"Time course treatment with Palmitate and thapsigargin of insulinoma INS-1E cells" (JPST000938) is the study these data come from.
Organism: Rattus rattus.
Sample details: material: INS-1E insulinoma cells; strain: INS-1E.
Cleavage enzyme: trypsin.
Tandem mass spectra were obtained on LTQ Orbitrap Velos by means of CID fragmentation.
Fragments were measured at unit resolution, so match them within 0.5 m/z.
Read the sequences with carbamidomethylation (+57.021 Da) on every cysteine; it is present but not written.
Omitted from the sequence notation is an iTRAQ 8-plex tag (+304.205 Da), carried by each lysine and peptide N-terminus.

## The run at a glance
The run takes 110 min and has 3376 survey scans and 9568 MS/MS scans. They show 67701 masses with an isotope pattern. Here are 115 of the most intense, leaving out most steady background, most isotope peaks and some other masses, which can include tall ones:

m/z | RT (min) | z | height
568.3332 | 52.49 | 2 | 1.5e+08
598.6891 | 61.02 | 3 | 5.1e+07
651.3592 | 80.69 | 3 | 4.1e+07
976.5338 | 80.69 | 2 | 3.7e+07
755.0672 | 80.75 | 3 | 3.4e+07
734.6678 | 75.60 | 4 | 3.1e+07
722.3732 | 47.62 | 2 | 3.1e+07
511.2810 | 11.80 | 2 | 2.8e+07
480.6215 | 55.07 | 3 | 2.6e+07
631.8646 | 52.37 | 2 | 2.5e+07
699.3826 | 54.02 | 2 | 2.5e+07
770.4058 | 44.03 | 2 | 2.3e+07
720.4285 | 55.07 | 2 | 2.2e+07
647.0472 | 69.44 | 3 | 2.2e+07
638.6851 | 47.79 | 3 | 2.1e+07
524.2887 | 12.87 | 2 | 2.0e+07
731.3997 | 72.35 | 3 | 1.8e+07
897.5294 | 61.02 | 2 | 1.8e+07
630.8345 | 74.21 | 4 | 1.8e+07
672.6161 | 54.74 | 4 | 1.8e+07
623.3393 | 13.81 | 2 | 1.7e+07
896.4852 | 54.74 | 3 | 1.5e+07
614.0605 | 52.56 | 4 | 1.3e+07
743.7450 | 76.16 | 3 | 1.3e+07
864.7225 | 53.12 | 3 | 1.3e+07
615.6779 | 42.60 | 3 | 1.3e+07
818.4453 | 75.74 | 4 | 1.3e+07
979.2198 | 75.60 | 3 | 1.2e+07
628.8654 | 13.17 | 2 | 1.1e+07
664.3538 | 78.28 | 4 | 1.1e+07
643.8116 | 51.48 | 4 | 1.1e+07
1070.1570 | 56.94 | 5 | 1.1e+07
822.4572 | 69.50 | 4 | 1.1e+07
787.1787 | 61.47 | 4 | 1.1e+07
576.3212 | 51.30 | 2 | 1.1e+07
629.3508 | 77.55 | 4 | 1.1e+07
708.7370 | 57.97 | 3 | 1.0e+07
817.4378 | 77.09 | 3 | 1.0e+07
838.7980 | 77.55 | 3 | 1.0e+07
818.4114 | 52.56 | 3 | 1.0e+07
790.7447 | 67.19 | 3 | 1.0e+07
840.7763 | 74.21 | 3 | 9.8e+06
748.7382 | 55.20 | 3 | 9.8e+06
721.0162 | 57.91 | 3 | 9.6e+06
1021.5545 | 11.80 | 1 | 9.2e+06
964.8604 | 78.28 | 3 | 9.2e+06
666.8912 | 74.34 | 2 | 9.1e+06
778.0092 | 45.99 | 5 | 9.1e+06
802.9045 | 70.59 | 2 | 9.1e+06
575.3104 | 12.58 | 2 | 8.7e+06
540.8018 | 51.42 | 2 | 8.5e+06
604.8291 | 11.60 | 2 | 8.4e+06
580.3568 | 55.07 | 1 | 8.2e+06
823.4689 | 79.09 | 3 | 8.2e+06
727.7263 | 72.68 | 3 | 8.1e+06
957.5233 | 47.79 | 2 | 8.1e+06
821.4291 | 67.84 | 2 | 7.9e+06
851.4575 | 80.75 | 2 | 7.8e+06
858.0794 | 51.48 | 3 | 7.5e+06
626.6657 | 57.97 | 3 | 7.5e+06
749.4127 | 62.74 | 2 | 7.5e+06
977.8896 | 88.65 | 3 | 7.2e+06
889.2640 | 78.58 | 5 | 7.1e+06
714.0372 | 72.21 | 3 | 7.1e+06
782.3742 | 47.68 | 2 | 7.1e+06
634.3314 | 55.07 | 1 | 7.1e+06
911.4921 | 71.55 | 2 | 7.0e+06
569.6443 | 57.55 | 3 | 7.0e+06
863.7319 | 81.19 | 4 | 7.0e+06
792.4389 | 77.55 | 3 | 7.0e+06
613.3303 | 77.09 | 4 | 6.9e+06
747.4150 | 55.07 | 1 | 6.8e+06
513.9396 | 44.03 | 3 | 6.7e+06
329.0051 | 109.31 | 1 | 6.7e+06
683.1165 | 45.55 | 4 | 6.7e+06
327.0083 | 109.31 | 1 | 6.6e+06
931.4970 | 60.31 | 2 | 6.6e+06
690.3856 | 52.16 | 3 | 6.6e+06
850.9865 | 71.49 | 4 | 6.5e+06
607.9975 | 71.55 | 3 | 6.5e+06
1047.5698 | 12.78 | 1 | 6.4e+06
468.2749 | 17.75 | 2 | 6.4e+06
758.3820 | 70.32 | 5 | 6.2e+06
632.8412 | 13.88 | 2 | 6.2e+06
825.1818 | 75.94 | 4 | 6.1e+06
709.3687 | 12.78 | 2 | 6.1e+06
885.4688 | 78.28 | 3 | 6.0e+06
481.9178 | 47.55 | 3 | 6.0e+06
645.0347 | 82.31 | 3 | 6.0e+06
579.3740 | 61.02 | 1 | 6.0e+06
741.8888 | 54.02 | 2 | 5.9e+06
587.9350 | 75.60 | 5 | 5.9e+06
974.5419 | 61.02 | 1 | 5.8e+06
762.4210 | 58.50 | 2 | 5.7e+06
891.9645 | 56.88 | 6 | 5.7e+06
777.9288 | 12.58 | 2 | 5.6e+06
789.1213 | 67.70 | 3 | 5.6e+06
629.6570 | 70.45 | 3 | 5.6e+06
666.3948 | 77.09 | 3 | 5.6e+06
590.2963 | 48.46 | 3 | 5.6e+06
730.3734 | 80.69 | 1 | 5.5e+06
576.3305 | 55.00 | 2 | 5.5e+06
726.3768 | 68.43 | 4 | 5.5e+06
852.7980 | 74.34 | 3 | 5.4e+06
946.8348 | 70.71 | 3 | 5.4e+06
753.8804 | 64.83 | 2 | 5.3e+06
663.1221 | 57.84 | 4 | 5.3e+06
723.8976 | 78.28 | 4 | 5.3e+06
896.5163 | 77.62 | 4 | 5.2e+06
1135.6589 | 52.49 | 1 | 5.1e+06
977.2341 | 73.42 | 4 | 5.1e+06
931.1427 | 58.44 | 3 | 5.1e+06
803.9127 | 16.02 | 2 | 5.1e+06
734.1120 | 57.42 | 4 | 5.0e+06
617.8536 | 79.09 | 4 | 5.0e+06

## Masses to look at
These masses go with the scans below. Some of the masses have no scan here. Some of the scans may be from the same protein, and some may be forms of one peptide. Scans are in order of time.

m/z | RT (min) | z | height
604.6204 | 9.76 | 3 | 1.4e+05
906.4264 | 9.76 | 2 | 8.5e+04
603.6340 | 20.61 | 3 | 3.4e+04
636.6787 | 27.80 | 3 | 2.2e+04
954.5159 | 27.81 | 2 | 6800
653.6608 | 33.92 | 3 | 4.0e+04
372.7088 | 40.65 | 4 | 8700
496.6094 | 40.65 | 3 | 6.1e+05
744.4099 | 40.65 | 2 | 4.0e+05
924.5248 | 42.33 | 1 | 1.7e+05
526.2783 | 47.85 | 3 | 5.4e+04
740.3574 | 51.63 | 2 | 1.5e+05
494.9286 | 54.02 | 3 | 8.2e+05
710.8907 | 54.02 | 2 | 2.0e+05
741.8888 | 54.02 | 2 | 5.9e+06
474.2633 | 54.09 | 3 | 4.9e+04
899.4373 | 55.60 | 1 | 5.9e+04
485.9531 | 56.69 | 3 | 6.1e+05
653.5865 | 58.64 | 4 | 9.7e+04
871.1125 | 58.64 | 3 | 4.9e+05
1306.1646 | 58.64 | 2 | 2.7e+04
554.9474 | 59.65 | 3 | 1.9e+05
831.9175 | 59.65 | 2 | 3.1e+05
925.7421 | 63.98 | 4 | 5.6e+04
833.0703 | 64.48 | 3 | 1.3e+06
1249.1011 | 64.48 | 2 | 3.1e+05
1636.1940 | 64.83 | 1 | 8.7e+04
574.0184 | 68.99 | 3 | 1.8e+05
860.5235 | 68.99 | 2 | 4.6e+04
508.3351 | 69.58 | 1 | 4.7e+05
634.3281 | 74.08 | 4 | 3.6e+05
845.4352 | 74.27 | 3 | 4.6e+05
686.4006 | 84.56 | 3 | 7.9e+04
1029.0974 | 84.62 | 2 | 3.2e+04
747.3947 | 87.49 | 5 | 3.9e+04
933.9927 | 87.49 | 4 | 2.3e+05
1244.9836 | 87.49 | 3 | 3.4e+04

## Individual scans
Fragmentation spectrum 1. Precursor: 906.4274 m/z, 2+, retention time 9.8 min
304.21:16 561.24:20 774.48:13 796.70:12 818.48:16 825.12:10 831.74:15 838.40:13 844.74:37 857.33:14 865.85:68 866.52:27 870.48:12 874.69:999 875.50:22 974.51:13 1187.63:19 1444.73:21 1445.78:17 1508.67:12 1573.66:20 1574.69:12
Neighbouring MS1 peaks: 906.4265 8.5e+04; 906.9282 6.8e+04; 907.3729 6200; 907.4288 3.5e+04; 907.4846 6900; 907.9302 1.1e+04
Interpreted peaks:
- 304.21: y2 +ER
- 561.24: y4 +QE
- 838.40: b4
- 1508.67: b9
Candidates, best first:
1. M(+15.99)EQERQEQEER - strong
Source protein: Drebrin (Dbn1, Q07266, Rattus norvegicus)

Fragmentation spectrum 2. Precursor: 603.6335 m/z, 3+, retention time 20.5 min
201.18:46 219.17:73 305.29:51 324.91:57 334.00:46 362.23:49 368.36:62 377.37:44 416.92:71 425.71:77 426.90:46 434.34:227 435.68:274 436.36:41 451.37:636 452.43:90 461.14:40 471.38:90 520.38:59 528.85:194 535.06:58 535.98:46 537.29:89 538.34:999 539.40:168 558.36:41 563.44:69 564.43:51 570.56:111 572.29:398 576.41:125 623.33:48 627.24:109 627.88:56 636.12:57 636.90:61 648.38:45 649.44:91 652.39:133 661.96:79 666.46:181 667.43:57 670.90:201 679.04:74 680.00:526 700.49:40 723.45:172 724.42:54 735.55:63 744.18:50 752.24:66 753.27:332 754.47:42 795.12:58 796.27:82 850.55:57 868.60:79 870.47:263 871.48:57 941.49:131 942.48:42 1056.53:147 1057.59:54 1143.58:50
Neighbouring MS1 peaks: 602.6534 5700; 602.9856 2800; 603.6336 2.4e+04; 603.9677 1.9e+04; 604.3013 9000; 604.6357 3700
Interpreted peaks:
- 451.37: y1 +K
- 538.34: y2 +S
- 666.46: y3 +Q
- 377.37: y4^2 +S
- 868.60: y5 +D
- 434.34: b1 +E
- 652.39: b2 +W(+31.99)
- 723.45: b3 +A
- 870.47: b4 +M(+15.99)
- 941.49: b5 +A
- 471.38: b5^2
- 1056.53: b6 +D
- 528.85: b6^2
- 1143.58: b7 +S
- 572.29: b7^2
- 680.00: b9^2 +QS
- 648.38: y3-18
- 649.44: y3-17
- 735.55: y4-18
- 850.55: y5-18
- 570.56: y8-18^2
- 627.24: b8-18^2
- 670.90: b9-18^2
- 452.43: y1 iso1
- 539.40: y2 iso1
- 667.43: y3 iso1
- 724.42: b3 iso1
- 871.48: b4 iso1
- 942.48: b5 iso1
- 1057.59: b6 iso1
Candidates, best first:
1. EW(+31.99)AM(+15.99)ADSQSK - strong
Source protein: Amyloid beta precursor like protein 1 (Aplp1, A6J9X4, Rattus norvegicus)

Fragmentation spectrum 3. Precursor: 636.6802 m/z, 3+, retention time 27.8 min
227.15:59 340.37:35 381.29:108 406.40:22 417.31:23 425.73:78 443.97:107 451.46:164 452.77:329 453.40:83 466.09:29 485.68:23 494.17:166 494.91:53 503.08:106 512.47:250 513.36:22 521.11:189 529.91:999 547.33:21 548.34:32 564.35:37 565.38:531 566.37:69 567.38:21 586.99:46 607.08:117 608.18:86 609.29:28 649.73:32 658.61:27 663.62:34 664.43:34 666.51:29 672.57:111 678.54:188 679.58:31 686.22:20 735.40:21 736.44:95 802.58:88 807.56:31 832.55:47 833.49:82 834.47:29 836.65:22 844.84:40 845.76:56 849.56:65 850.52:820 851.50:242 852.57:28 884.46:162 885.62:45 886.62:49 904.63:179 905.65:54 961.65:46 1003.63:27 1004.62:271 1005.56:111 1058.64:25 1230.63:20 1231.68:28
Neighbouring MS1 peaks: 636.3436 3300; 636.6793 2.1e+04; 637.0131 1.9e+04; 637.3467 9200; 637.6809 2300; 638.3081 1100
Interpreted peaks:
- 451.46: y1 +K
- 565.38: y2 +N
- 678.54: y3 +I
- 807.56: y4 +E
- 904.63: y5 +P
- 452.77: y5^2
- 961.65: y6 +G
- 1058.64: y7 +P
- 529.91: y7^2
- 586.99: y8^2 +N
- 406.40: b1 +T
- 736.44: b4 +DTN
- 850.52: b5 +N
- 1004.62: b7 +PG
- 503.08: b7^2
- 1230.63: b9 +PE
- 672.57: b10^2 +I
- 886.62: y5-18
- 521.11: y7-18^2
- 832.55: b5-18
- 833.49: b5-17
- 607.08: b9-18^2
- 566.37: y2 iso1
- 679.58: y3 iso1
- 834.47: b5-17 iso1
- 851.50: b5 iso1
- 905.65: y5 iso1
- 1005.56: b7 iso1
Candidates, best first:
1. TDTNNPGPEINK - very strong
Source protein: Helicase with zinc finger (Helz, A0A8I6AMR5, Rattus norvegicus)

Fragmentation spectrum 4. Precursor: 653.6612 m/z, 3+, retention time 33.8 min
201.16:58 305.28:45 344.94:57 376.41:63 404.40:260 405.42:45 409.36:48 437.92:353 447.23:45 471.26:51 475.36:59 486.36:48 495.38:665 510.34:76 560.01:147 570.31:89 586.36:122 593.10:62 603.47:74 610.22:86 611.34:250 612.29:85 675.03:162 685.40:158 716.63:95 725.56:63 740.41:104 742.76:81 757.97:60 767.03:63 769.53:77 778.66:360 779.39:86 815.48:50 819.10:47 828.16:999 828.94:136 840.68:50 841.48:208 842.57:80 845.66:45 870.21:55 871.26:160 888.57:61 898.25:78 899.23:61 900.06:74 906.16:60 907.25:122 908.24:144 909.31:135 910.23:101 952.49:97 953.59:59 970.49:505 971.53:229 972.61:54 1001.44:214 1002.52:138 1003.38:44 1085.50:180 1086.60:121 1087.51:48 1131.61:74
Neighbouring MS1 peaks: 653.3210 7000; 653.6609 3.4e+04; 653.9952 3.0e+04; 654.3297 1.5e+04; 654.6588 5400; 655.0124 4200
Interpreted peaks:
- 409.36: y3 +FSR
- 510.34: y4 +T
- 611.34: y5 +T
- 740.41: y6 +E
- 841.48: y7 +T
- 970.49: y8 +E
- 1085.50: y9 +D
- 742.76: y13^2
- 778.66: y14^2 +A
- 404.40: b1 +V
- 475.36: b2 +A
- 344.94: b4^2 +GR
- 437.92: b6^2 +AD
- 495.38: b7^2 +D
- 560.01: b8^2 +E
- 610.22: b9^2 +T
- 675.03: b10^2 +E
- 725.56: b11^2 +T
- 952.49: y8-18
- 769.53: y14-18^2
- 716.63: b11-18^2
- 767.03: b12-18^2
- 376.41: a1
- 405.42: b1 iso1
- 612.29: y5 iso1
- 842.57: y7 iso1
- 953.59: y8-18 iso1
- 971.53: y8 iso1
- 1086.60: y9 iso1
Candidates, best first:
1. VAGRADDETETTFSR - very strong
Source protein: Helicase with zinc finger (Helz, A0A8I6AMR5, Rattus norvegicus)

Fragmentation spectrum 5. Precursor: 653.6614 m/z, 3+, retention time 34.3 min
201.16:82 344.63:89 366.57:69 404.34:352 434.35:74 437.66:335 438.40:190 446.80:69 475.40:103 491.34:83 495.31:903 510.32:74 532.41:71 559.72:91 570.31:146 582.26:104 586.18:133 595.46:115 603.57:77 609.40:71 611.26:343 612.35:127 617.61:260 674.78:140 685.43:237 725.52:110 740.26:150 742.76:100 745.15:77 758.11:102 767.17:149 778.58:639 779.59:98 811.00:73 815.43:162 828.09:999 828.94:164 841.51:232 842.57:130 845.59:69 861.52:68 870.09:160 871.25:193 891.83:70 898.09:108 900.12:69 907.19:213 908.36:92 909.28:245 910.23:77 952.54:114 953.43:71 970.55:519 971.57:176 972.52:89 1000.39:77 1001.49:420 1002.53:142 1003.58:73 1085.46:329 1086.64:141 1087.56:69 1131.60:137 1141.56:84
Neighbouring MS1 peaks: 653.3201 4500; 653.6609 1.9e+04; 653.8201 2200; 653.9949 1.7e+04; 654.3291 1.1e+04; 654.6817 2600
Same precursor as scan 4 and at about the same time. Shared peaks include scan 4's y4, y5, y6, y7, y8, y9, y13^2 and y14^2.
Interpreted peaks:
- 510.32: y4
- 611.26: y5 +T
- 740.26: y6 +E
- 841.51: y7 +T
- 970.55: y8 +E
- 1085.46: y9 +D
- 742.76: y13^2
- 778.58: y14^2 +A
- 404.34: b1 +V
- 475.40: b2 +A
- 532.41: b3 +G
- 437.66: b6^2 +RAD
- 495.31: b7^2 +D
- 559.72: b8^2 +E
- 674.78: b10^2 +TE
- 725.52: b11^2 +T
- 612.35: y5 iso1
- 842.57: y7 iso1
- 971.57: y8 iso1
- 1086.64: y9 iso1
Candidates, best first:
1. VAGRADDETETTFSR - very strong
Source protein: Helicase with zinc finger (Helz, A0A8I6AMR5, Rattus norvegicus)

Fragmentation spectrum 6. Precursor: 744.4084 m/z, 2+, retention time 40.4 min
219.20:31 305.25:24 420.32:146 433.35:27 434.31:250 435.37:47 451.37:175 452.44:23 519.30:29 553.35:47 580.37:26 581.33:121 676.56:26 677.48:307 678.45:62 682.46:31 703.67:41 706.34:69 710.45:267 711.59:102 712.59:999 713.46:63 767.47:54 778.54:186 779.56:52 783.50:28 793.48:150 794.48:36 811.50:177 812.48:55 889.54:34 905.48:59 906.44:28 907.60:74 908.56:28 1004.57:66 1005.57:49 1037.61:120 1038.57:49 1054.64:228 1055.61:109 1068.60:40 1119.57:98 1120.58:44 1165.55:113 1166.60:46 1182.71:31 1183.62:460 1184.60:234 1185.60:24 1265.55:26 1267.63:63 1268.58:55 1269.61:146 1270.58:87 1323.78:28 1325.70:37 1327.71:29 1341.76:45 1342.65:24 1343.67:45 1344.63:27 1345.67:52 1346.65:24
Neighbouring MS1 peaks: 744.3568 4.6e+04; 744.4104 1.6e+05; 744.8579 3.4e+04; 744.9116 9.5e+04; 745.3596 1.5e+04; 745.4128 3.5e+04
Interpreted peaks:
- 451.37: y1 +K
- 580.37: y2 +E
- 677.48: y3 +P
- 778.54: y4 +T
- 907.60: y5 +E
- 1054.64: y6 +F
- 434.31: b1 +E
- 581.33: b2 +F
- 710.45: b3 +E
- 811.50: b4 +T
- 908.56: b5 +P
- 1037.61: b6 +E
- 433.35: y1-18
- 889.54: y5-18
- 793.48: b4-18
- 553.35: a2
- 682.46: a3
- 783.50: a4
- 435.37: b1 iso1
- 452.44: y1 iso1
- 678.45: y3 iso1
- 711.59: b3 iso1
- 779.56: y4 iso1
- 794.48: b4-18 iso1
- 812.48: b4 iso1
- 1038.57: b6 iso1
- 1055.61: y6 iso1
Candidates, best first:
1. EFETPEK - strong
Source protein: Nucleolar protein 58 (Nop58, Q9QZ86, Rattus norvegicus)

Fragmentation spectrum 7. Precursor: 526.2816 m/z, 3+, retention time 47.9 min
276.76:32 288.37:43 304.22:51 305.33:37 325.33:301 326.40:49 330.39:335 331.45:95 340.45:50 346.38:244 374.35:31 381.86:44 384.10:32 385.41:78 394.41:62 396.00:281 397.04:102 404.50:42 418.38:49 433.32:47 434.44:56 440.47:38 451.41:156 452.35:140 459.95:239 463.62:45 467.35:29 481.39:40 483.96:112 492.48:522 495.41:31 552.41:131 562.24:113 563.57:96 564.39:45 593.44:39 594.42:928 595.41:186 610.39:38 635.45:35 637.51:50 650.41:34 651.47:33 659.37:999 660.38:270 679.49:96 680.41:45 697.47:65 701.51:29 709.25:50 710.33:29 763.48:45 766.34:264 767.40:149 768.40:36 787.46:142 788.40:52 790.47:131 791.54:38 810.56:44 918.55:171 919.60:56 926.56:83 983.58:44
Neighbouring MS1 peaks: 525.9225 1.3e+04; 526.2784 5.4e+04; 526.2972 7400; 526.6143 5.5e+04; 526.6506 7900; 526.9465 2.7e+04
Interpreted peaks:
- 304.22: y2 +ER
- 433.32: y3 +E
- 562.24: y4 +E
- 659.37: y5 +P
- 330.39: y5^2
- 787.46: y6 +Q
- 394.41: y6^2
- 983.58: y8 +PV
- 492.48: y8^2
- 563.57: y10^2 +AA
- 594.42: b3 +FAA
- 346.38: b4^2 +P
- 790.47: b5 +V
- 396.00: b5^2
- 918.55: b6 +Q
- 459.95: b6^2
- 637.51: b9^2 +PEE
- 495.41: a2
- 595.41: b3 iso1
- 660.38: y5 iso1
- 788.40: y6 iso1
- 791.54: b5 iso1
- 919.60: b6 iso1
Candidates, best first:
1. FAAPVQPEEER - very strong
Source protein: Microtubule-associated protein 2 (Map2, P15146, Rattus norvegicus)

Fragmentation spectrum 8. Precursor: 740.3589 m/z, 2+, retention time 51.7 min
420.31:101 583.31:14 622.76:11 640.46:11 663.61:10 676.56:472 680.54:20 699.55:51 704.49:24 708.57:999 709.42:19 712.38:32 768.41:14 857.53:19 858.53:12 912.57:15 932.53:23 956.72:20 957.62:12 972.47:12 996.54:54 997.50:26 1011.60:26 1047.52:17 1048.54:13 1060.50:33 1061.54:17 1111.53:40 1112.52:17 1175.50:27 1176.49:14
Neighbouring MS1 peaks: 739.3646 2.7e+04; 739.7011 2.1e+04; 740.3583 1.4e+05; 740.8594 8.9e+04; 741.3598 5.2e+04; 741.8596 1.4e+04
Interpreted peaks:
- 1060.50: y8
- 420.31: b1 +D
- 712.38: b3 +YE
- 1011.60: b6 +SLV
- 1061.54: y8 iso1
Candidates, best first:
1. DYESLVM(+15.99)M(+15.99)R - strong
Source protein: DnaJ homolog subfamily C member 17 (Dnajc17, D3ZSC8, Rattus norvegicus)

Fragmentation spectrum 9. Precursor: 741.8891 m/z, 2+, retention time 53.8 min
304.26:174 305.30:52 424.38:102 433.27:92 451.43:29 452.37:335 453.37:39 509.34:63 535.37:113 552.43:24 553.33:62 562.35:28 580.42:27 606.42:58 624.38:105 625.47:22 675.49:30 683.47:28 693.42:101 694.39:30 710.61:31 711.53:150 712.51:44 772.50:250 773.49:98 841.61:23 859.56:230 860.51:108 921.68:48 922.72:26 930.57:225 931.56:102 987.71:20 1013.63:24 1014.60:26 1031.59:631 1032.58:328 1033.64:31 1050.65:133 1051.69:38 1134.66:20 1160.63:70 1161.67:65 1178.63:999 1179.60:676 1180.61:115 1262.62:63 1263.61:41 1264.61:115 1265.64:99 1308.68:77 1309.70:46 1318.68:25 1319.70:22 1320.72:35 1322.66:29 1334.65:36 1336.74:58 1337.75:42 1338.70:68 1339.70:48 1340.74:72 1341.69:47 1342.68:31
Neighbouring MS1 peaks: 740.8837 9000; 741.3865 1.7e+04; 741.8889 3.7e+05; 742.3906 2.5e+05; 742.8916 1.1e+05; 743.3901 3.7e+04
Interpreted peaks:
- 304.26: y2 +ER
- 433.27: y3 +E
- 562.35: y4 +E
- 675.49: y5 +L
- 772.50: y6 +P
- 859.56: y7 +S
- 930.57: y8 +A
- 1031.59: y9 +T
- 452.37: b1 +F
- 553.33: b2 +T
- 624.38: b3 +A
- 711.53: b4 +S
- 921.68: b6 +PL
- 1050.65: b7 +E
- 1308.68: b9 +EE
- 1013.63: y9-18
- 1014.60: y9-17
- 535.37: b2-18
- 606.42: b3-18
- 693.42: b4-18
- 424.38: a1
- 683.47: a4
- 453.37: b1 iso1
- 625.47: b3 iso1
- 694.39: b4-18 iso1
- 712.51: b4 iso1
- 773.49: y6 iso1
- 860.51: y7 iso1
- 922.72: b6 iso1
- 931.56: y8 iso1
- 1032.58: y9 iso1
- 1051.69: b7 iso1
- 1309.70: b9 iso1
Candidates, best first:
1. FTASPLEEER - very strong
Source protein: Biliverdin reductase A (Blvra, P46844, Rattus norvegicus)

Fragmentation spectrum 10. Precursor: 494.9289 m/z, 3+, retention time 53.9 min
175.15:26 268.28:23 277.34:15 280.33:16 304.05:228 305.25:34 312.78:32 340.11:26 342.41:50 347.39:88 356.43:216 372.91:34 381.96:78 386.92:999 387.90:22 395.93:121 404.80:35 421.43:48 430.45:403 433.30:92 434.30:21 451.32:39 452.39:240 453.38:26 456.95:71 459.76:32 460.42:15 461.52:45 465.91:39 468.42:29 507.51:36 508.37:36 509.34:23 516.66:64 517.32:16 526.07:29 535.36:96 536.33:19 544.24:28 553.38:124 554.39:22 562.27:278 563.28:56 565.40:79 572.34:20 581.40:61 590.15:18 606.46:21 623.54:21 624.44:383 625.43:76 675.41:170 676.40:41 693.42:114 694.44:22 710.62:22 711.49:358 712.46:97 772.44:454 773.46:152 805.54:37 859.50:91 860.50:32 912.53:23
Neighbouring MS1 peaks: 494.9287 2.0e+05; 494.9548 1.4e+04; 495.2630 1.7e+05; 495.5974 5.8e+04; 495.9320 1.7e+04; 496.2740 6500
Same neutral mass as scan 9, in a different charge state and at about the same time. Recurring here: scan 9's b2, b3, b4, y3, y4, y5, y6 and y7.
Interpreted peaks:
- 175.15: y1 +R
- 433.30: y3 +EE
- 562.27: y4 +E
- 675.41: y5 +L
- 772.44: y6 +P
- 386.92: y6^2
- 859.50: y7 +S
- 430.45: y7^2
- 465.91: y8^2 +A
- 452.39: b1 +F
- 553.38: b2 +T
- 624.44: b3 +A
- 711.49: b4 +S
- 356.43: b4^2
- 404.80: b5^2 +P
- 912.53: y8-18
- 535.36: b2-18
- 606.46: b3-18
- 693.42: b4-18
- 395.93: b5-18^2
- 434.30: y3 iso1
- 453.38: b1 iso1
- 536.33: b2-18 iso1
- 554.39: b2 iso1
- 563.28: y4 iso1
- 625.43: b3 iso1
- 676.40: y5 iso1
- 694.44: b4-18 iso1
- 712.46: b4 iso1
- 773.46: y6 iso1
- 860.50: y7 iso1
Candidates, best first:
1. FTASPLEEER - very strong
Source protein: Biliverdin reductase A (Blvra, P46844, Rattus norvegicus)

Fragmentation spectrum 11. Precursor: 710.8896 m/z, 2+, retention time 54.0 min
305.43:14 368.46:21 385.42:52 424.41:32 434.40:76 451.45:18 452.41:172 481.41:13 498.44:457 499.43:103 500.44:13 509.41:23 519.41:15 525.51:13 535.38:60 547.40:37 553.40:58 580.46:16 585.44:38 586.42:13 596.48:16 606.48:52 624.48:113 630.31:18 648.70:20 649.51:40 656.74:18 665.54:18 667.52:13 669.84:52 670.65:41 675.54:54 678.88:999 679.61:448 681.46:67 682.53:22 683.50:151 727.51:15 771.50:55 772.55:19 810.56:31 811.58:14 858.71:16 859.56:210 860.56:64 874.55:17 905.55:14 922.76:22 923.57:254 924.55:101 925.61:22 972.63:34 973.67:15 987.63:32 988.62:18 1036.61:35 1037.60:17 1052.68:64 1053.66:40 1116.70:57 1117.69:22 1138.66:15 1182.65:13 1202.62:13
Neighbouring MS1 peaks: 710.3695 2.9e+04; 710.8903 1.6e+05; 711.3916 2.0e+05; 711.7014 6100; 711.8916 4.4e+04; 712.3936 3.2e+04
Interpreted peaks:
- 385.42: y3 +PIR
- 498.44: y4 +I
- 987.63: y8
- 434.40: b1 +E
- 547.40: b2 +I
- 923.57: b5 +M(+15.99)ND
- 1036.61: b6 +I
- 368.46: y3-17
- 1116.70: b7-17
- 499.43: y4 iso1
- 924.55: b5 iso1
- 988.62: y8 iso1
- 1037.60: b6 iso1
- 1117.69: b7-17 iso1
Candidates, best first:
1. EIM(+15.99)NDIPIR - strong
Source protein: mRNA (2'-O-methyladenosine-N(6)-)-methyltransferase (Pcif1, A6JXC6, Rattus norvegicus)

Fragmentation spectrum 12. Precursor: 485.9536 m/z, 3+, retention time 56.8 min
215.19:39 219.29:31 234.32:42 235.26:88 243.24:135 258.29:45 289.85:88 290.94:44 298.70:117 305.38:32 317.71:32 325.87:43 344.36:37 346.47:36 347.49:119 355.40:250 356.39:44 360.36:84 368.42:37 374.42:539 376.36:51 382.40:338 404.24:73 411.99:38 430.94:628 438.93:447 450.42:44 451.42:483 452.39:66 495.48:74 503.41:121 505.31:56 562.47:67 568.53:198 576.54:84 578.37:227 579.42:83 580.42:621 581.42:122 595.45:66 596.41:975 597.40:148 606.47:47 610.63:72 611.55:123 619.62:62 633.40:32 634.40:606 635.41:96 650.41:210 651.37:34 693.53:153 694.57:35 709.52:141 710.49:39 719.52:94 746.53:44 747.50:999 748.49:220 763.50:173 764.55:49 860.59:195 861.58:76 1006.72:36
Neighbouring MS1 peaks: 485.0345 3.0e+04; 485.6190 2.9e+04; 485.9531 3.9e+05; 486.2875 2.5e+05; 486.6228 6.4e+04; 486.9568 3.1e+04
Interpreted peaks: no ion series assigned
Candidates, best first: unknown

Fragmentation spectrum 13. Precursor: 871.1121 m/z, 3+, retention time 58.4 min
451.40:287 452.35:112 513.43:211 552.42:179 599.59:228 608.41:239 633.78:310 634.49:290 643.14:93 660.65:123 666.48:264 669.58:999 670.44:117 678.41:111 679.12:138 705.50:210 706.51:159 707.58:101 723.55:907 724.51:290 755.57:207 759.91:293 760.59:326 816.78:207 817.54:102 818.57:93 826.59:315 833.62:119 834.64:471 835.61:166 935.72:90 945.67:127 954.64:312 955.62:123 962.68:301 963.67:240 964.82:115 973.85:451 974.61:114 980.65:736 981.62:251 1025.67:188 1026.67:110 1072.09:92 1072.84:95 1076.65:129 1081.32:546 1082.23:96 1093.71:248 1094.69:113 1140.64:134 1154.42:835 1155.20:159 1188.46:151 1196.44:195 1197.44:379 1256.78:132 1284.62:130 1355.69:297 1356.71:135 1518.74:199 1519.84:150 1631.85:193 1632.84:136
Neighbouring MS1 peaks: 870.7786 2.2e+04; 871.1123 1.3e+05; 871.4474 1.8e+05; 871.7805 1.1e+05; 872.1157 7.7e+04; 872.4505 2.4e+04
Interpreted peaks:
- 451.40: y1 +K
- 552.42: y2 +T
- 666.48: y3 +N
- 723.55: y4 +G
- 980.65: y6 +EQ
- 1093.71: y7 +I
- 1256.78: y8 +Y
- 608.41: b3 +M(+15.99)GV
- 755.57: b4 +F
- 826.59: b5 +A
- 954.64: b6 +Q
- 1025.67: b7 +A
- 1140.64: b8 +D
- 599.59: b9^2 +G
- 1284.62: b10 +S
- 643.14: b10^2
- 1355.69: b11 +A
- 678.41: b11^2
- 1518.74: b12 +Y
- 759.91: b12^2
- 1631.85: b13 +I
- 816.78: b13^2
- 973.85: b16^2 +EQG
- 1081.32: b18^2 +NT
- 705.50: y4-18
- 1076.65: y7-17
- 633.78: b10-18^2
- 669.58: b11-18^2
- 724.51: y4 iso1
- 955.62: b6 iso1
- 981.62: y6 iso1
- 1026.67: b7 iso1
- 1094.69: y7 iso1
- 1356.71: b11 iso1
- 1519.84: b12 iso1
- 1632.84: b13 iso1
Candidates, best first:
1. M(+15.99)GVFAQADGSAYIEQGNTK - very strong
Source protein: Exosome complex component RRP41 (Exosc4, D4A4Y0, Rattus norvegicus)

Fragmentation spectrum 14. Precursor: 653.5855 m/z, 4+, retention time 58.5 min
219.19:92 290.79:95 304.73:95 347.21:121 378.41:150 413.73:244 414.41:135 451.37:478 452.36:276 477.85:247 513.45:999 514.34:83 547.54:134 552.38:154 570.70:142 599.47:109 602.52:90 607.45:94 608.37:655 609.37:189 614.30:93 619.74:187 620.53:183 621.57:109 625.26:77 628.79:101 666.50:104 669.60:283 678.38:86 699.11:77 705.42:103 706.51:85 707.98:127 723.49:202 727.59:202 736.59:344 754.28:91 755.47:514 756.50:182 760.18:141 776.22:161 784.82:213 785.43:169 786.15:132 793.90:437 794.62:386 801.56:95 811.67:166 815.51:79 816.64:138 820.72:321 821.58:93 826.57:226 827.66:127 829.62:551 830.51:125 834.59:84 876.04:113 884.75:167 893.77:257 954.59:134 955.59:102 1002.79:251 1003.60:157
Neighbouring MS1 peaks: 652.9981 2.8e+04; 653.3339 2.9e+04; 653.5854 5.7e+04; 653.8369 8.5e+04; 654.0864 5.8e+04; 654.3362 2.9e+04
The same neutral mass as scan 13, in a different charge state and at about the same time. Shared peaks include that scan's b9^2, b11^2, b12^2, b13^2, y1, y2, y3 and y4.
Interpreted peaks:
- 451.37: y1 +K
- 552.38: y2 +T
- 666.50: y3 +N
- 723.49: y4 +G
- 547.54: y7^2 +IEQ
- 707.98: y10^2 +SAY
- 736.59: y11^2 +G
- 793.90: y12^2 +D
- 829.62: y13^2 +A
- 893.77: y14^2 +Q
- 1002.79: y16^2 +FA
- 608.37: b3 +M(+15.99)GV
- 755.47: b4 +F
- 826.57: b5 +A
- 954.59: b6 +Q
- 513.45: b7^2 +A
- 599.47: b9^2 +DG
- 678.38: b11^2 +SA
- 760.18: b12^2 +Y
- 816.64: b13^2 +I
- 699.11: y10-18^2
- 609.37: b3 iso1
- 756.50: b4 iso1
- 827.66: b5 iso1
- 955.59: b6 iso1
Candidates, best first:
1. M(+15.99)GVFAQADGSAYIEQGNTK - very strong
Source protein: Exosome complex component RRP41 (Exosc4, D4A4Y0, Rattus norvegicus)

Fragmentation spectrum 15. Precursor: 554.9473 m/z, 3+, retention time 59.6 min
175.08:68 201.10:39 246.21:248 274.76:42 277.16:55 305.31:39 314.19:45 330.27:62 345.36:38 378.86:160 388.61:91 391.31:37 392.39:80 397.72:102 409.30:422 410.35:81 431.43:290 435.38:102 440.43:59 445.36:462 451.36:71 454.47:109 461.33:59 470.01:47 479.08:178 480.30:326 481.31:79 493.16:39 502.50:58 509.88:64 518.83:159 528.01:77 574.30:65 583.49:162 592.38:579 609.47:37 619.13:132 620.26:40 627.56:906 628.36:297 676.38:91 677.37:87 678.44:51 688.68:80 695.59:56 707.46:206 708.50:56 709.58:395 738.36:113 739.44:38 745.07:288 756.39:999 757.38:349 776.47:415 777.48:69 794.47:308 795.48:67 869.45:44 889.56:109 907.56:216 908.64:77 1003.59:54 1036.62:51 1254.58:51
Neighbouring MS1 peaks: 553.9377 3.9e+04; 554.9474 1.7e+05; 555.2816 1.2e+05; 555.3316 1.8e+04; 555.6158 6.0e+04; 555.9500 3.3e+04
Interpreted peaks:
- 175.08: y1 +R
- 246.21: y2 +A
- 409.30: y3 +Y
- 480.30: y4 +A
- 314.19: y5^2 +M(+15.99)
- 756.39: y6 +E
- 378.86: y6^2
- 869.45: y7 +I
- 435.38: y7^2
- 479.08: y8^2 +S
- 392.39: b1 +S
- 707.46: b4 +SLD
- 794.47: b5 +S
- 397.72: b5^2
- 907.56: b6 +I
- 454.47: b6^2
- 1036.62: b7 +E
- 518.83: b7^2
- 709.58: b10^2 +M(+15.99)AY
- 745.07: b11^2 +A
- 391.31: y3-18
- 738.36: y6-18
- 461.33: b2-18
- 574.30: b3-18
- 776.47: b5-18
- 889.56: b6-18
- 445.36: b6-18^2
- 509.88: b7-18^2
- 583.49: b8-18^2
- 619.13: b9-18^2
- 451.36: a2
- 592.38: b3 or b8^2
- 410.35: y3 iso1
- 481.31: y4 iso1
- 708.50: b4 iso1
- 739.44: y6-18 iso1
- 757.38: y6 iso1
- 777.48: b5-18 iso1
- 795.48: b5 iso1
- 908.64: b6 iso1
Candidates, best first:
1. SSLDSIEM(+15.99)AYAR - very strong
Source protein: Nuclear pore complex protein Nup93 (Nup93, Q66HC5, Rattus norvegicus)

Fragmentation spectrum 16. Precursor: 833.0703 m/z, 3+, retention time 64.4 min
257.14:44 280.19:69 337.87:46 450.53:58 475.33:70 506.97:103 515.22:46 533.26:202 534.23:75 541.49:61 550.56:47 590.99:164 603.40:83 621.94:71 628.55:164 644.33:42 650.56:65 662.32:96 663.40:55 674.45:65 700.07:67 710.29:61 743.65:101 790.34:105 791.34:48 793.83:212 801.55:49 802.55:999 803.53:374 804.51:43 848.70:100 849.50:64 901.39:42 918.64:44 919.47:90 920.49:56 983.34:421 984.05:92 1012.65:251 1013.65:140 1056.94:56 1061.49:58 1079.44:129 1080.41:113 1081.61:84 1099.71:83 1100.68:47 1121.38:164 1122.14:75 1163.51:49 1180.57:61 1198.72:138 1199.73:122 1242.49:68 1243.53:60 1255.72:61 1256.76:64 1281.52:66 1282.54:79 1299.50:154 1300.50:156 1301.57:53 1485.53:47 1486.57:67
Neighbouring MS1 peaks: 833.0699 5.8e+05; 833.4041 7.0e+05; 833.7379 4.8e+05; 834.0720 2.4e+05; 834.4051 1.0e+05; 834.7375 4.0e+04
Interpreted peaks:
- 257.14: y2 +HT
- 533.26: y4 +FE
- 662.32: y5 +E
- 790.34: y6 +Q
- 919.47: y7 +E
- 1079.44: y8 +C
- 1242.49: y9 +Y
- 621.94: y9^2
- 1299.50: y10 +G
- 650.56: y10^2
- 700.07: y11^2 +V
- 1485.53: y12 +S
- 743.65: y12^2
- 848.70: y14^2 +PI
- 475.33: b2 +GI
- 603.40: b3 +Q
- 674.45: b4 +A
- 802.55: b5 +Q
- 1012.65: b7 +PI
- 506.97: b7^2
- 1099.71: b8 +S
- 1198.72: b9 +V
- 1255.72: b10 +G
- 628.55: b10^2
- 918.64: b14^2
- 983.34: b15^2 +E
- 1121.38: b17^2 +FE
- 515.22: y4-18
- 644.33: y5-18
- 901.39: y7-18
- 1061.49: y8-18
- 1281.52: y10-18
- 590.99: b9-18^2
- 534.23: y4 iso1
- 663.40: y5 iso1
- 791.34: y6 iso1
- 803.53: b5 iso1
- 920.49: y7 iso1
- 1013.65: b7 iso1
- 1100.68: b8 iso1
- 1199.73: b9 iso1
- 1243.53: y9 iso1
- 1300.50: y10 iso1
Candidates, best first:
1. GIQAQPISVGYCEQEFEHT - very strong
Source protein: Beta-hexosaminidase subunit alpha (Hexa, Q641X3, Rattus norvegicus)

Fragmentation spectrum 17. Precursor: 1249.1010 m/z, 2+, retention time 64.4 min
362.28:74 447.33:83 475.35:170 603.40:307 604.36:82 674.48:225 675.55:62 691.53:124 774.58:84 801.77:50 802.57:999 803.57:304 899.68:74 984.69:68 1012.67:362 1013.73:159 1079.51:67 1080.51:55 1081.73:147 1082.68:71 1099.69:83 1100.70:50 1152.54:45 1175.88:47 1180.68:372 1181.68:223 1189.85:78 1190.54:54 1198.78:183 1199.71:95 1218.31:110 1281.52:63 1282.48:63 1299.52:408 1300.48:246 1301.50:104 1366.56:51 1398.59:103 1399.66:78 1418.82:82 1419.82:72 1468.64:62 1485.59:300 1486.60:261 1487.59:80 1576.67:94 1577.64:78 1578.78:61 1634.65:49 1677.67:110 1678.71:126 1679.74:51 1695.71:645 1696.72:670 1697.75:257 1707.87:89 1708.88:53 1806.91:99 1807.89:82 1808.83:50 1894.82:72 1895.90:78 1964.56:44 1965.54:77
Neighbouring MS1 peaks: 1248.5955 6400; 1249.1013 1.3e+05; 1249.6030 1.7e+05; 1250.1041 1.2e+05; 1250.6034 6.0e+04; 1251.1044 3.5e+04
The same neutral mass as scan 16, in a different charge state and at about the same time. Shared peaks include that scan's b4, b5, b7, b8, b9, y8, y10 and y12.
Interpreted peaks:
- 1079.51: y8
- 1299.52: y10 +GY
- 1398.59: y11 +V
- 1485.59: y12 +S
- 1695.71: y14 +PI
- 1894.82: y16 +AQ
- 362.28: b1 +G
- 475.35: b2 +I
- 603.40: b3 +Q
- 674.48: b4 +A
- 802.57: b5 +Q
- 899.68: b6 +P
- 1012.67: b7 +I
- 1099.69: b8 +S
- 1198.78: b9 +V
- 1418.82: b11 +GY
- 1707.87: b13 +CE
- 1281.52: y10-18
- 1468.64: y12-17
- 1677.67: y14-18
- 1678.71: y14-17
- 1081.73: b8-18
- 1180.68: b9-18
- 447.33: a2
- 774.58: a5
- 984.69: a7
- 604.36: b3 iso1
- 675.55: b4 iso1
- 803.57: b5 iso1
- 1013.73: b7 iso1
- 1080.51: y8 iso1
- 1100.70: b8 iso1
- 1199.71: b9 iso1
- 1300.48: y10 iso1
- 1399.66: y11 iso1
- 1419.82: b11 iso1
- 1486.60: y12 iso1
- 1679.74: y14-17 iso1
- 1696.72: y14 iso1
- 1708.88: b13 iso1
- 1895.90: y16 iso1
Candidates, best first:
1. GIQAQPISVGYCEQEFEHT - very strong
Source protein: Beta-hexosaminidase subunit alpha (Hexa, Q641X3, Rattus norvegicus)

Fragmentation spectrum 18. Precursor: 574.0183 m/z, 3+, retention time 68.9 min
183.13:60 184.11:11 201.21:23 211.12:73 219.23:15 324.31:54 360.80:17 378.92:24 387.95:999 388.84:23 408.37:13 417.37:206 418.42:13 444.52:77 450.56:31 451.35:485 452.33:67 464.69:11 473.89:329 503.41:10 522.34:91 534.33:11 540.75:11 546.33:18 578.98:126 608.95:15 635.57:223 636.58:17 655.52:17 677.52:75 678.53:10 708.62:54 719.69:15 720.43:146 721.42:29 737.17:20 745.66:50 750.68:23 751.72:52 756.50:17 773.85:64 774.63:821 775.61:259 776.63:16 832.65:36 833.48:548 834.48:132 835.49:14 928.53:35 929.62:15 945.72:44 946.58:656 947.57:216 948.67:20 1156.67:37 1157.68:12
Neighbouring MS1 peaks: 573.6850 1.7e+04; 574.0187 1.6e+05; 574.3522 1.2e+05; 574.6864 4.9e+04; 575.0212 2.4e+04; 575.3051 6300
Interpreted peaks:
- 451.35: y1 +K
- 677.52: y3 +IL
- 774.63: y4 +P
- 387.95: y4^2
- 444.52: y5^2 +L
- 534.33: b2 +DN
- 720.43: b4 +GE
- 833.48: b5 +L
- 417.37: b5^2
- 946.58: b6 +L
- 473.89: b6^2
- 522.34: b7^2 +P
- 1156.67: b8 +I
- 578.98: b8^2
- 635.57: b9^2 +L
- 928.53: b6-18
- 452.33: y1 iso1
- 678.53: y3 iso1
- 721.42: b4 iso1
- 775.61: y4 iso1
- 834.48: b5 iso1
- 929.62: b6-18 iso1
- 947.57: b6 iso1
- 1157.68: b8 iso1
Candidates, best first:
1. DNGELLPILK - very strong
Source protein: Glutaredoxin-3 (Glrx3, Q9JLZ1, Rattus norvegicus)

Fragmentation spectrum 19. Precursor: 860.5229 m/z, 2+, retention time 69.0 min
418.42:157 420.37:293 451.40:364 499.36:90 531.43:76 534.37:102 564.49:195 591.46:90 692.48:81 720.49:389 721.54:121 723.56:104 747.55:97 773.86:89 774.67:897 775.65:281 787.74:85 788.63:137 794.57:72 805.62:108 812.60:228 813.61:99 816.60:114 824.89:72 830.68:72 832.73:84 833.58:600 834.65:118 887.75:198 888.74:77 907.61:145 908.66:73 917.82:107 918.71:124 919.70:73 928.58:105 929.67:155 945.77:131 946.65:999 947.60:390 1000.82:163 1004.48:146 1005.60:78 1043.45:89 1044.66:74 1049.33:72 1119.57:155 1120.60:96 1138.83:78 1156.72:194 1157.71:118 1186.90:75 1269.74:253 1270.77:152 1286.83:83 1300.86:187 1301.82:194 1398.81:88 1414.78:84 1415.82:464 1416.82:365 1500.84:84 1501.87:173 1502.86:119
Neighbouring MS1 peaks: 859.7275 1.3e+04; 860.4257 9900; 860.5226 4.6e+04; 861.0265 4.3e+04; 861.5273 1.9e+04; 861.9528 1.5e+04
Same neutral mass as scan 18, in a different charge state and at about the same time. Recurring here: that scan's b2, b4, b5, b6, b8, y1 and y4.
Interpreted peaks:
- 451.40: y1 +K
- 564.49: y2 +L
- 774.67: y4 +PI
- 887.75: y5 +L
- 1000.82: y6 +L
- 1186.90: y8 +GE
- 1300.86: y9 +N
- 420.37: b1 +D
- 534.37: b2 +N
- 591.46: b3 +G
- 720.49: b4 +E
- 833.58: b5 +L
- 946.65: b6 +L
- 1156.72: b8 +PI
- 1269.74: b9 +L
- 816.60: b5-17
- 928.58: b6-18
- 929.67: b6-17
- 1138.83: b8-18
- 692.48: a4
- 721.54: b4 iso1
- 775.65: y4 iso1
- 834.65: b5 iso1
- 888.74: y5 iso1
- 947.60: b6 iso1
- 1157.71: b8 iso1
- 1270.77: b9 iso1
Candidates, best first:
1. DNGELLPILK - very strong
Source protein: Glutaredoxin-3 (Glrx3, Q9JLZ1, Rattus norvegicus)

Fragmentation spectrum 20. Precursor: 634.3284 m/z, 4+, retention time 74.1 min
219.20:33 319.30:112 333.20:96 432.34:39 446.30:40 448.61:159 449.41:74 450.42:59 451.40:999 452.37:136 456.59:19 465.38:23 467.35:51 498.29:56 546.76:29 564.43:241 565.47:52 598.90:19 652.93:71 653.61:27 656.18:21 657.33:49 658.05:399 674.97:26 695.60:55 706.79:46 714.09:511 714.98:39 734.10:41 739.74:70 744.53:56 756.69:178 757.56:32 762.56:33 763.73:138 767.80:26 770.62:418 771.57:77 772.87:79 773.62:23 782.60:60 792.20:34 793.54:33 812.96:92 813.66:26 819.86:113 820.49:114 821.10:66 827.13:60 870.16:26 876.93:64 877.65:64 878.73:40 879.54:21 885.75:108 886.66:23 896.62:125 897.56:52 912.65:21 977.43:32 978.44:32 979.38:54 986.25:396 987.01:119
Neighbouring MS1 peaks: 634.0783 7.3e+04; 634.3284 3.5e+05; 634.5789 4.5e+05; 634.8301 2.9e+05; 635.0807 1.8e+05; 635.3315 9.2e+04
Interpreted peaks:
- 451.40: y1 +K
- 564.43: y2 +L
- 333.20: y3^2 +T
- 714.09: y11^2
- 986.25: b16^2
- 820.49: y5-17
- 770.62: y12^2 or b11^2
- 565.47: y2 iso1
Candidates, best first:
1. FSPDDELLASCSADGTLK - weak
Source protein: Apoptotic protease-activating factor 1 (Apaf1, Q9EPV5, Rattus norvegicus), if the peptide is right

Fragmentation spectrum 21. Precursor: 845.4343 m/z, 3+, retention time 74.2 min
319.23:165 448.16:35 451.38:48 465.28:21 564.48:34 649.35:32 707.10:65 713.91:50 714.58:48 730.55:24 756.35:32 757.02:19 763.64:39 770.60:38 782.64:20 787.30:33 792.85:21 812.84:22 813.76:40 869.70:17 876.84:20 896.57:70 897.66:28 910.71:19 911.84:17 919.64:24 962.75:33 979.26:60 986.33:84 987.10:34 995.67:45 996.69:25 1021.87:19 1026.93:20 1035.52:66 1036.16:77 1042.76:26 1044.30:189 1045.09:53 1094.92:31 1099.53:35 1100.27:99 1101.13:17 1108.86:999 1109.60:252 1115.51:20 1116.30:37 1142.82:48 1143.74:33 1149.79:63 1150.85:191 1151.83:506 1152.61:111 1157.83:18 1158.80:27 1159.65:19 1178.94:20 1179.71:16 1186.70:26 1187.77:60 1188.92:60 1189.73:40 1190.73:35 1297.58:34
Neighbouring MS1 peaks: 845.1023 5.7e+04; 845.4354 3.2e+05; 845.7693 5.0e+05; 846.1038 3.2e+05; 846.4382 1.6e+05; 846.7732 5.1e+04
Interpreted peaks: no ion series assigned
Candidates, best first: no confident match

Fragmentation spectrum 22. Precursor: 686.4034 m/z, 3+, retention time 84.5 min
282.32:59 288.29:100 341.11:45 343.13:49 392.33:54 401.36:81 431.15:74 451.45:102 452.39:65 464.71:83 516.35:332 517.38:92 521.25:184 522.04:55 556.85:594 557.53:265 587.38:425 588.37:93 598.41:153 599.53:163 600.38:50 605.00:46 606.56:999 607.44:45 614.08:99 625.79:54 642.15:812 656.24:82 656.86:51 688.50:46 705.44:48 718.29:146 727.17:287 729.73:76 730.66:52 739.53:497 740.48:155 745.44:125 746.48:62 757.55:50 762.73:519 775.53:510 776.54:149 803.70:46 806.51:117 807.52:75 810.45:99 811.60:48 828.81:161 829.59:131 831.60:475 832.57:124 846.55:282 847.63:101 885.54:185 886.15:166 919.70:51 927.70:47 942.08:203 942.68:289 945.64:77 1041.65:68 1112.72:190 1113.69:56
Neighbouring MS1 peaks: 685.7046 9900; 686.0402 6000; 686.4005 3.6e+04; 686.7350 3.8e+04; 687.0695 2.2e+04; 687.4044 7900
Interpreted peaks:
- 288.29: y2 +IR
- 401.36: y3 +L
- 516.35: y4 +D
- 587.38: y5 +A
- 688.50: y6 +T
- 775.53: y7 +S
- 846.55: y8 +A
- 945.64: y9 +V
- 614.08: y12^2 +PLA
- 831.60: b5
- 1041.65: b7 +PL
- 1112.72: b8 +A
- 556.85: b8^2
- 606.56: b9^2 +V
- 642.15: b10^2 +A
- 885.54: b15^2
- 942.08: b16^2 +I
- 757.55: y7-18
- 605.00: y12-18^2
- 727.17: b12-18^2
- 762.73: b13-18^2
- 517.38: y4 iso1
- 588.37: y5 iso1
- 776.54: y7 iso1
- 832.57: b5 iso1
- 847.63: y8 iso1
- 1113.69: b8 iso1
Candidates, best first:
1. LGNELPLAVASTADLIR - very strong
Source protein: LAS1-like, ribosome biogenesis factor (Las1l, A0A096MJM8, Rattus norvegicus)

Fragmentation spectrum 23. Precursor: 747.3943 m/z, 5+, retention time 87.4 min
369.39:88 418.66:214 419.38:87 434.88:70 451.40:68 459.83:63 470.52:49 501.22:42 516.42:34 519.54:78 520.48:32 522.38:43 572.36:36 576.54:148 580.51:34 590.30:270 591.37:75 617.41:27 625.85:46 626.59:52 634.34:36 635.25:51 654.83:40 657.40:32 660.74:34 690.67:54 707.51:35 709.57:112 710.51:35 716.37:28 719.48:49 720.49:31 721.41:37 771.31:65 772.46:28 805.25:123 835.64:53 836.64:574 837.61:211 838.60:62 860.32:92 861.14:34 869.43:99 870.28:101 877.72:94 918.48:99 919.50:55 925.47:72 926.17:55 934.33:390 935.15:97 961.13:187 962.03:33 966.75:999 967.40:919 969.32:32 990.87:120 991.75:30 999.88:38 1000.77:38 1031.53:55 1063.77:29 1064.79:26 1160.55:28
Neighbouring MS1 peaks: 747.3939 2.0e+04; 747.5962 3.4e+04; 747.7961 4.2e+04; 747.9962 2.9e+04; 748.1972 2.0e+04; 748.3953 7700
Interpreted peaks:
- 451.40: y1 +K
- 576.54: y8^2
- 805.25: y12^2
- 869.43: y13^2 +E
- 990.87: y15^2 +IE
- 966.75: y23^3
- 519.54: b2 +IT
- 369.39: b4^2 +AF
- 836.64: b5 +V
- 877.72: b13^2
- 709.57: a4
- 934.33: y14^2 or b14^2
- 520.48: b2 iso1
- 837.61: b5 iso1
Candidates, best first:
1. ITAFVPNDGCLNFIEENDEVLVAGFGRK - very strong
Source protein: Small ribosomal subunit protein uS12 (Rps23, P62268, Rattus norvegicus)

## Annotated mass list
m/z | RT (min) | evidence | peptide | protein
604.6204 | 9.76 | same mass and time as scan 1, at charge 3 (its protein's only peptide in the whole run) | M(+15.99)EQERQEQEER | Dbn1 (rests on one peptide)
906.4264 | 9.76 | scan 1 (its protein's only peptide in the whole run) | M(+15.99)EQERQEQEER | Dbn1 (rests on one peptide)
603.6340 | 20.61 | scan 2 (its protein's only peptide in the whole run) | EW(+31.99)AM(+15.99)ADSQSK | Aplp1 (rests on one peptide)
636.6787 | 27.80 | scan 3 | TDTNNPGPEINK | Helz
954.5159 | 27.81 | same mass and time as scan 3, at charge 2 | TDTNNPGPEINK | Helz
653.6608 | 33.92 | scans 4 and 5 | VAGRADDETETTFSR | Helz
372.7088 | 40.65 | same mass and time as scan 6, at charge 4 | EFETPEK | Nop58
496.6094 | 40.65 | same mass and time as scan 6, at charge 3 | EFETPEK | Nop58
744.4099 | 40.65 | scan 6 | EFETPEK | Nop58
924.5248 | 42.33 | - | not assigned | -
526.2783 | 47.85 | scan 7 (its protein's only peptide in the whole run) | FAAPVQPEEER | Map2 (rests on one peptide)
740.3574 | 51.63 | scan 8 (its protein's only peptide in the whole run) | DYESLVM(+15.99)M(+15.99)R | Dnajc17 (rests on one peptide)
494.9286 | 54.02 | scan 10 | FTASPLEEER | Blvra
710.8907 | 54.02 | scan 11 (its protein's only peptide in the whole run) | EIM(+15.99)NDIPIR | Pcif1 (rests on one peptide)
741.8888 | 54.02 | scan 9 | FTASPLEEER | Blvra
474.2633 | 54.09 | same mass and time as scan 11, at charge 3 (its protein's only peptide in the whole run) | EIM(+15.99)NDIPIR | Pcif1 (rests on one peptide)
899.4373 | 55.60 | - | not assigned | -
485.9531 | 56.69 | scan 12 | not assigned | -
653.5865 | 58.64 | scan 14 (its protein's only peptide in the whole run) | M(+15.99)GVFAQADGSAYIEQGNTK | Exosc4 (rests on one peptide)
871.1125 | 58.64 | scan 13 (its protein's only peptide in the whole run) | M(+15.99)GVFAQADGSAYIEQGNTK | Exosc4 (rests on one peptide)
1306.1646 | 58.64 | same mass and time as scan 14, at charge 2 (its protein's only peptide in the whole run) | M(+15.99)GVFAQADGSAYIEQGNTK | Exosc4 (rests on one peptide)
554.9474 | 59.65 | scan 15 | SSLDSIEM(+15.99)AYAR | Nup93
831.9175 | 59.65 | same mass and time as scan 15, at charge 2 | SSLDSIEM(+15.99)AYAR | Nup93
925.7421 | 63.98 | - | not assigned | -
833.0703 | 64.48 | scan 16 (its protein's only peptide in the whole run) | GIQAQPISVGYCEQEFEHT | Hexa (rests on one peptide)
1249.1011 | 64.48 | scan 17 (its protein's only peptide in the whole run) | GIQAQPISVGYCEQEFEHT | Hexa (rests on one peptide)
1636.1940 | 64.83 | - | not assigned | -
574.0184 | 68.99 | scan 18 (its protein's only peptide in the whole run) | DNGELLPILK | Glrx3 (rests on one peptide)
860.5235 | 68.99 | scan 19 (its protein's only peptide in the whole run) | DNGELLPILK | Glrx3 (rests on one peptide)
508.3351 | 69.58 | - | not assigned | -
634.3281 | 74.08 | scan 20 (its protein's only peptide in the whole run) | FSPDDELLASCSADGTLK (uncertain) | Apaf1, if the peptide is right (rests on one peptide)
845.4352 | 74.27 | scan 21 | not assigned | -
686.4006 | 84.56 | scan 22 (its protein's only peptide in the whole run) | LGNELPLAVASTADLIR | Las1l (rests on one peptide)
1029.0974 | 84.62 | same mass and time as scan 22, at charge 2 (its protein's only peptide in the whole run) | LGNELPLAVASTADLIR | Las1l (rests on one peptide)
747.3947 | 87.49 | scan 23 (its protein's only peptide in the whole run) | ITAFVPNDGCLNFIEENDEVLVAGFGRK | Rps23 (rests on one peptide)
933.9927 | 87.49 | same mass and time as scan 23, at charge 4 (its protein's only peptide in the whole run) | ITAFVPNDGCLNFIEENDEVLVAGFGRK | Rps23 (rests on one peptide)
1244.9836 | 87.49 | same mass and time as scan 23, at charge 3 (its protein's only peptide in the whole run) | ITAFVPNDGCLNFIEENDEVLVAGFGRK | Rps23 (rests on one peptide)

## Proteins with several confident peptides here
- Scans 3, 4 and 5: 2 peptides of Helicase with zinc finger (Helz, A0A8I6AMR5, Rattus norvegicus). These scans cover residues 1299-1310 and 1599-1613 of its 1980 residues.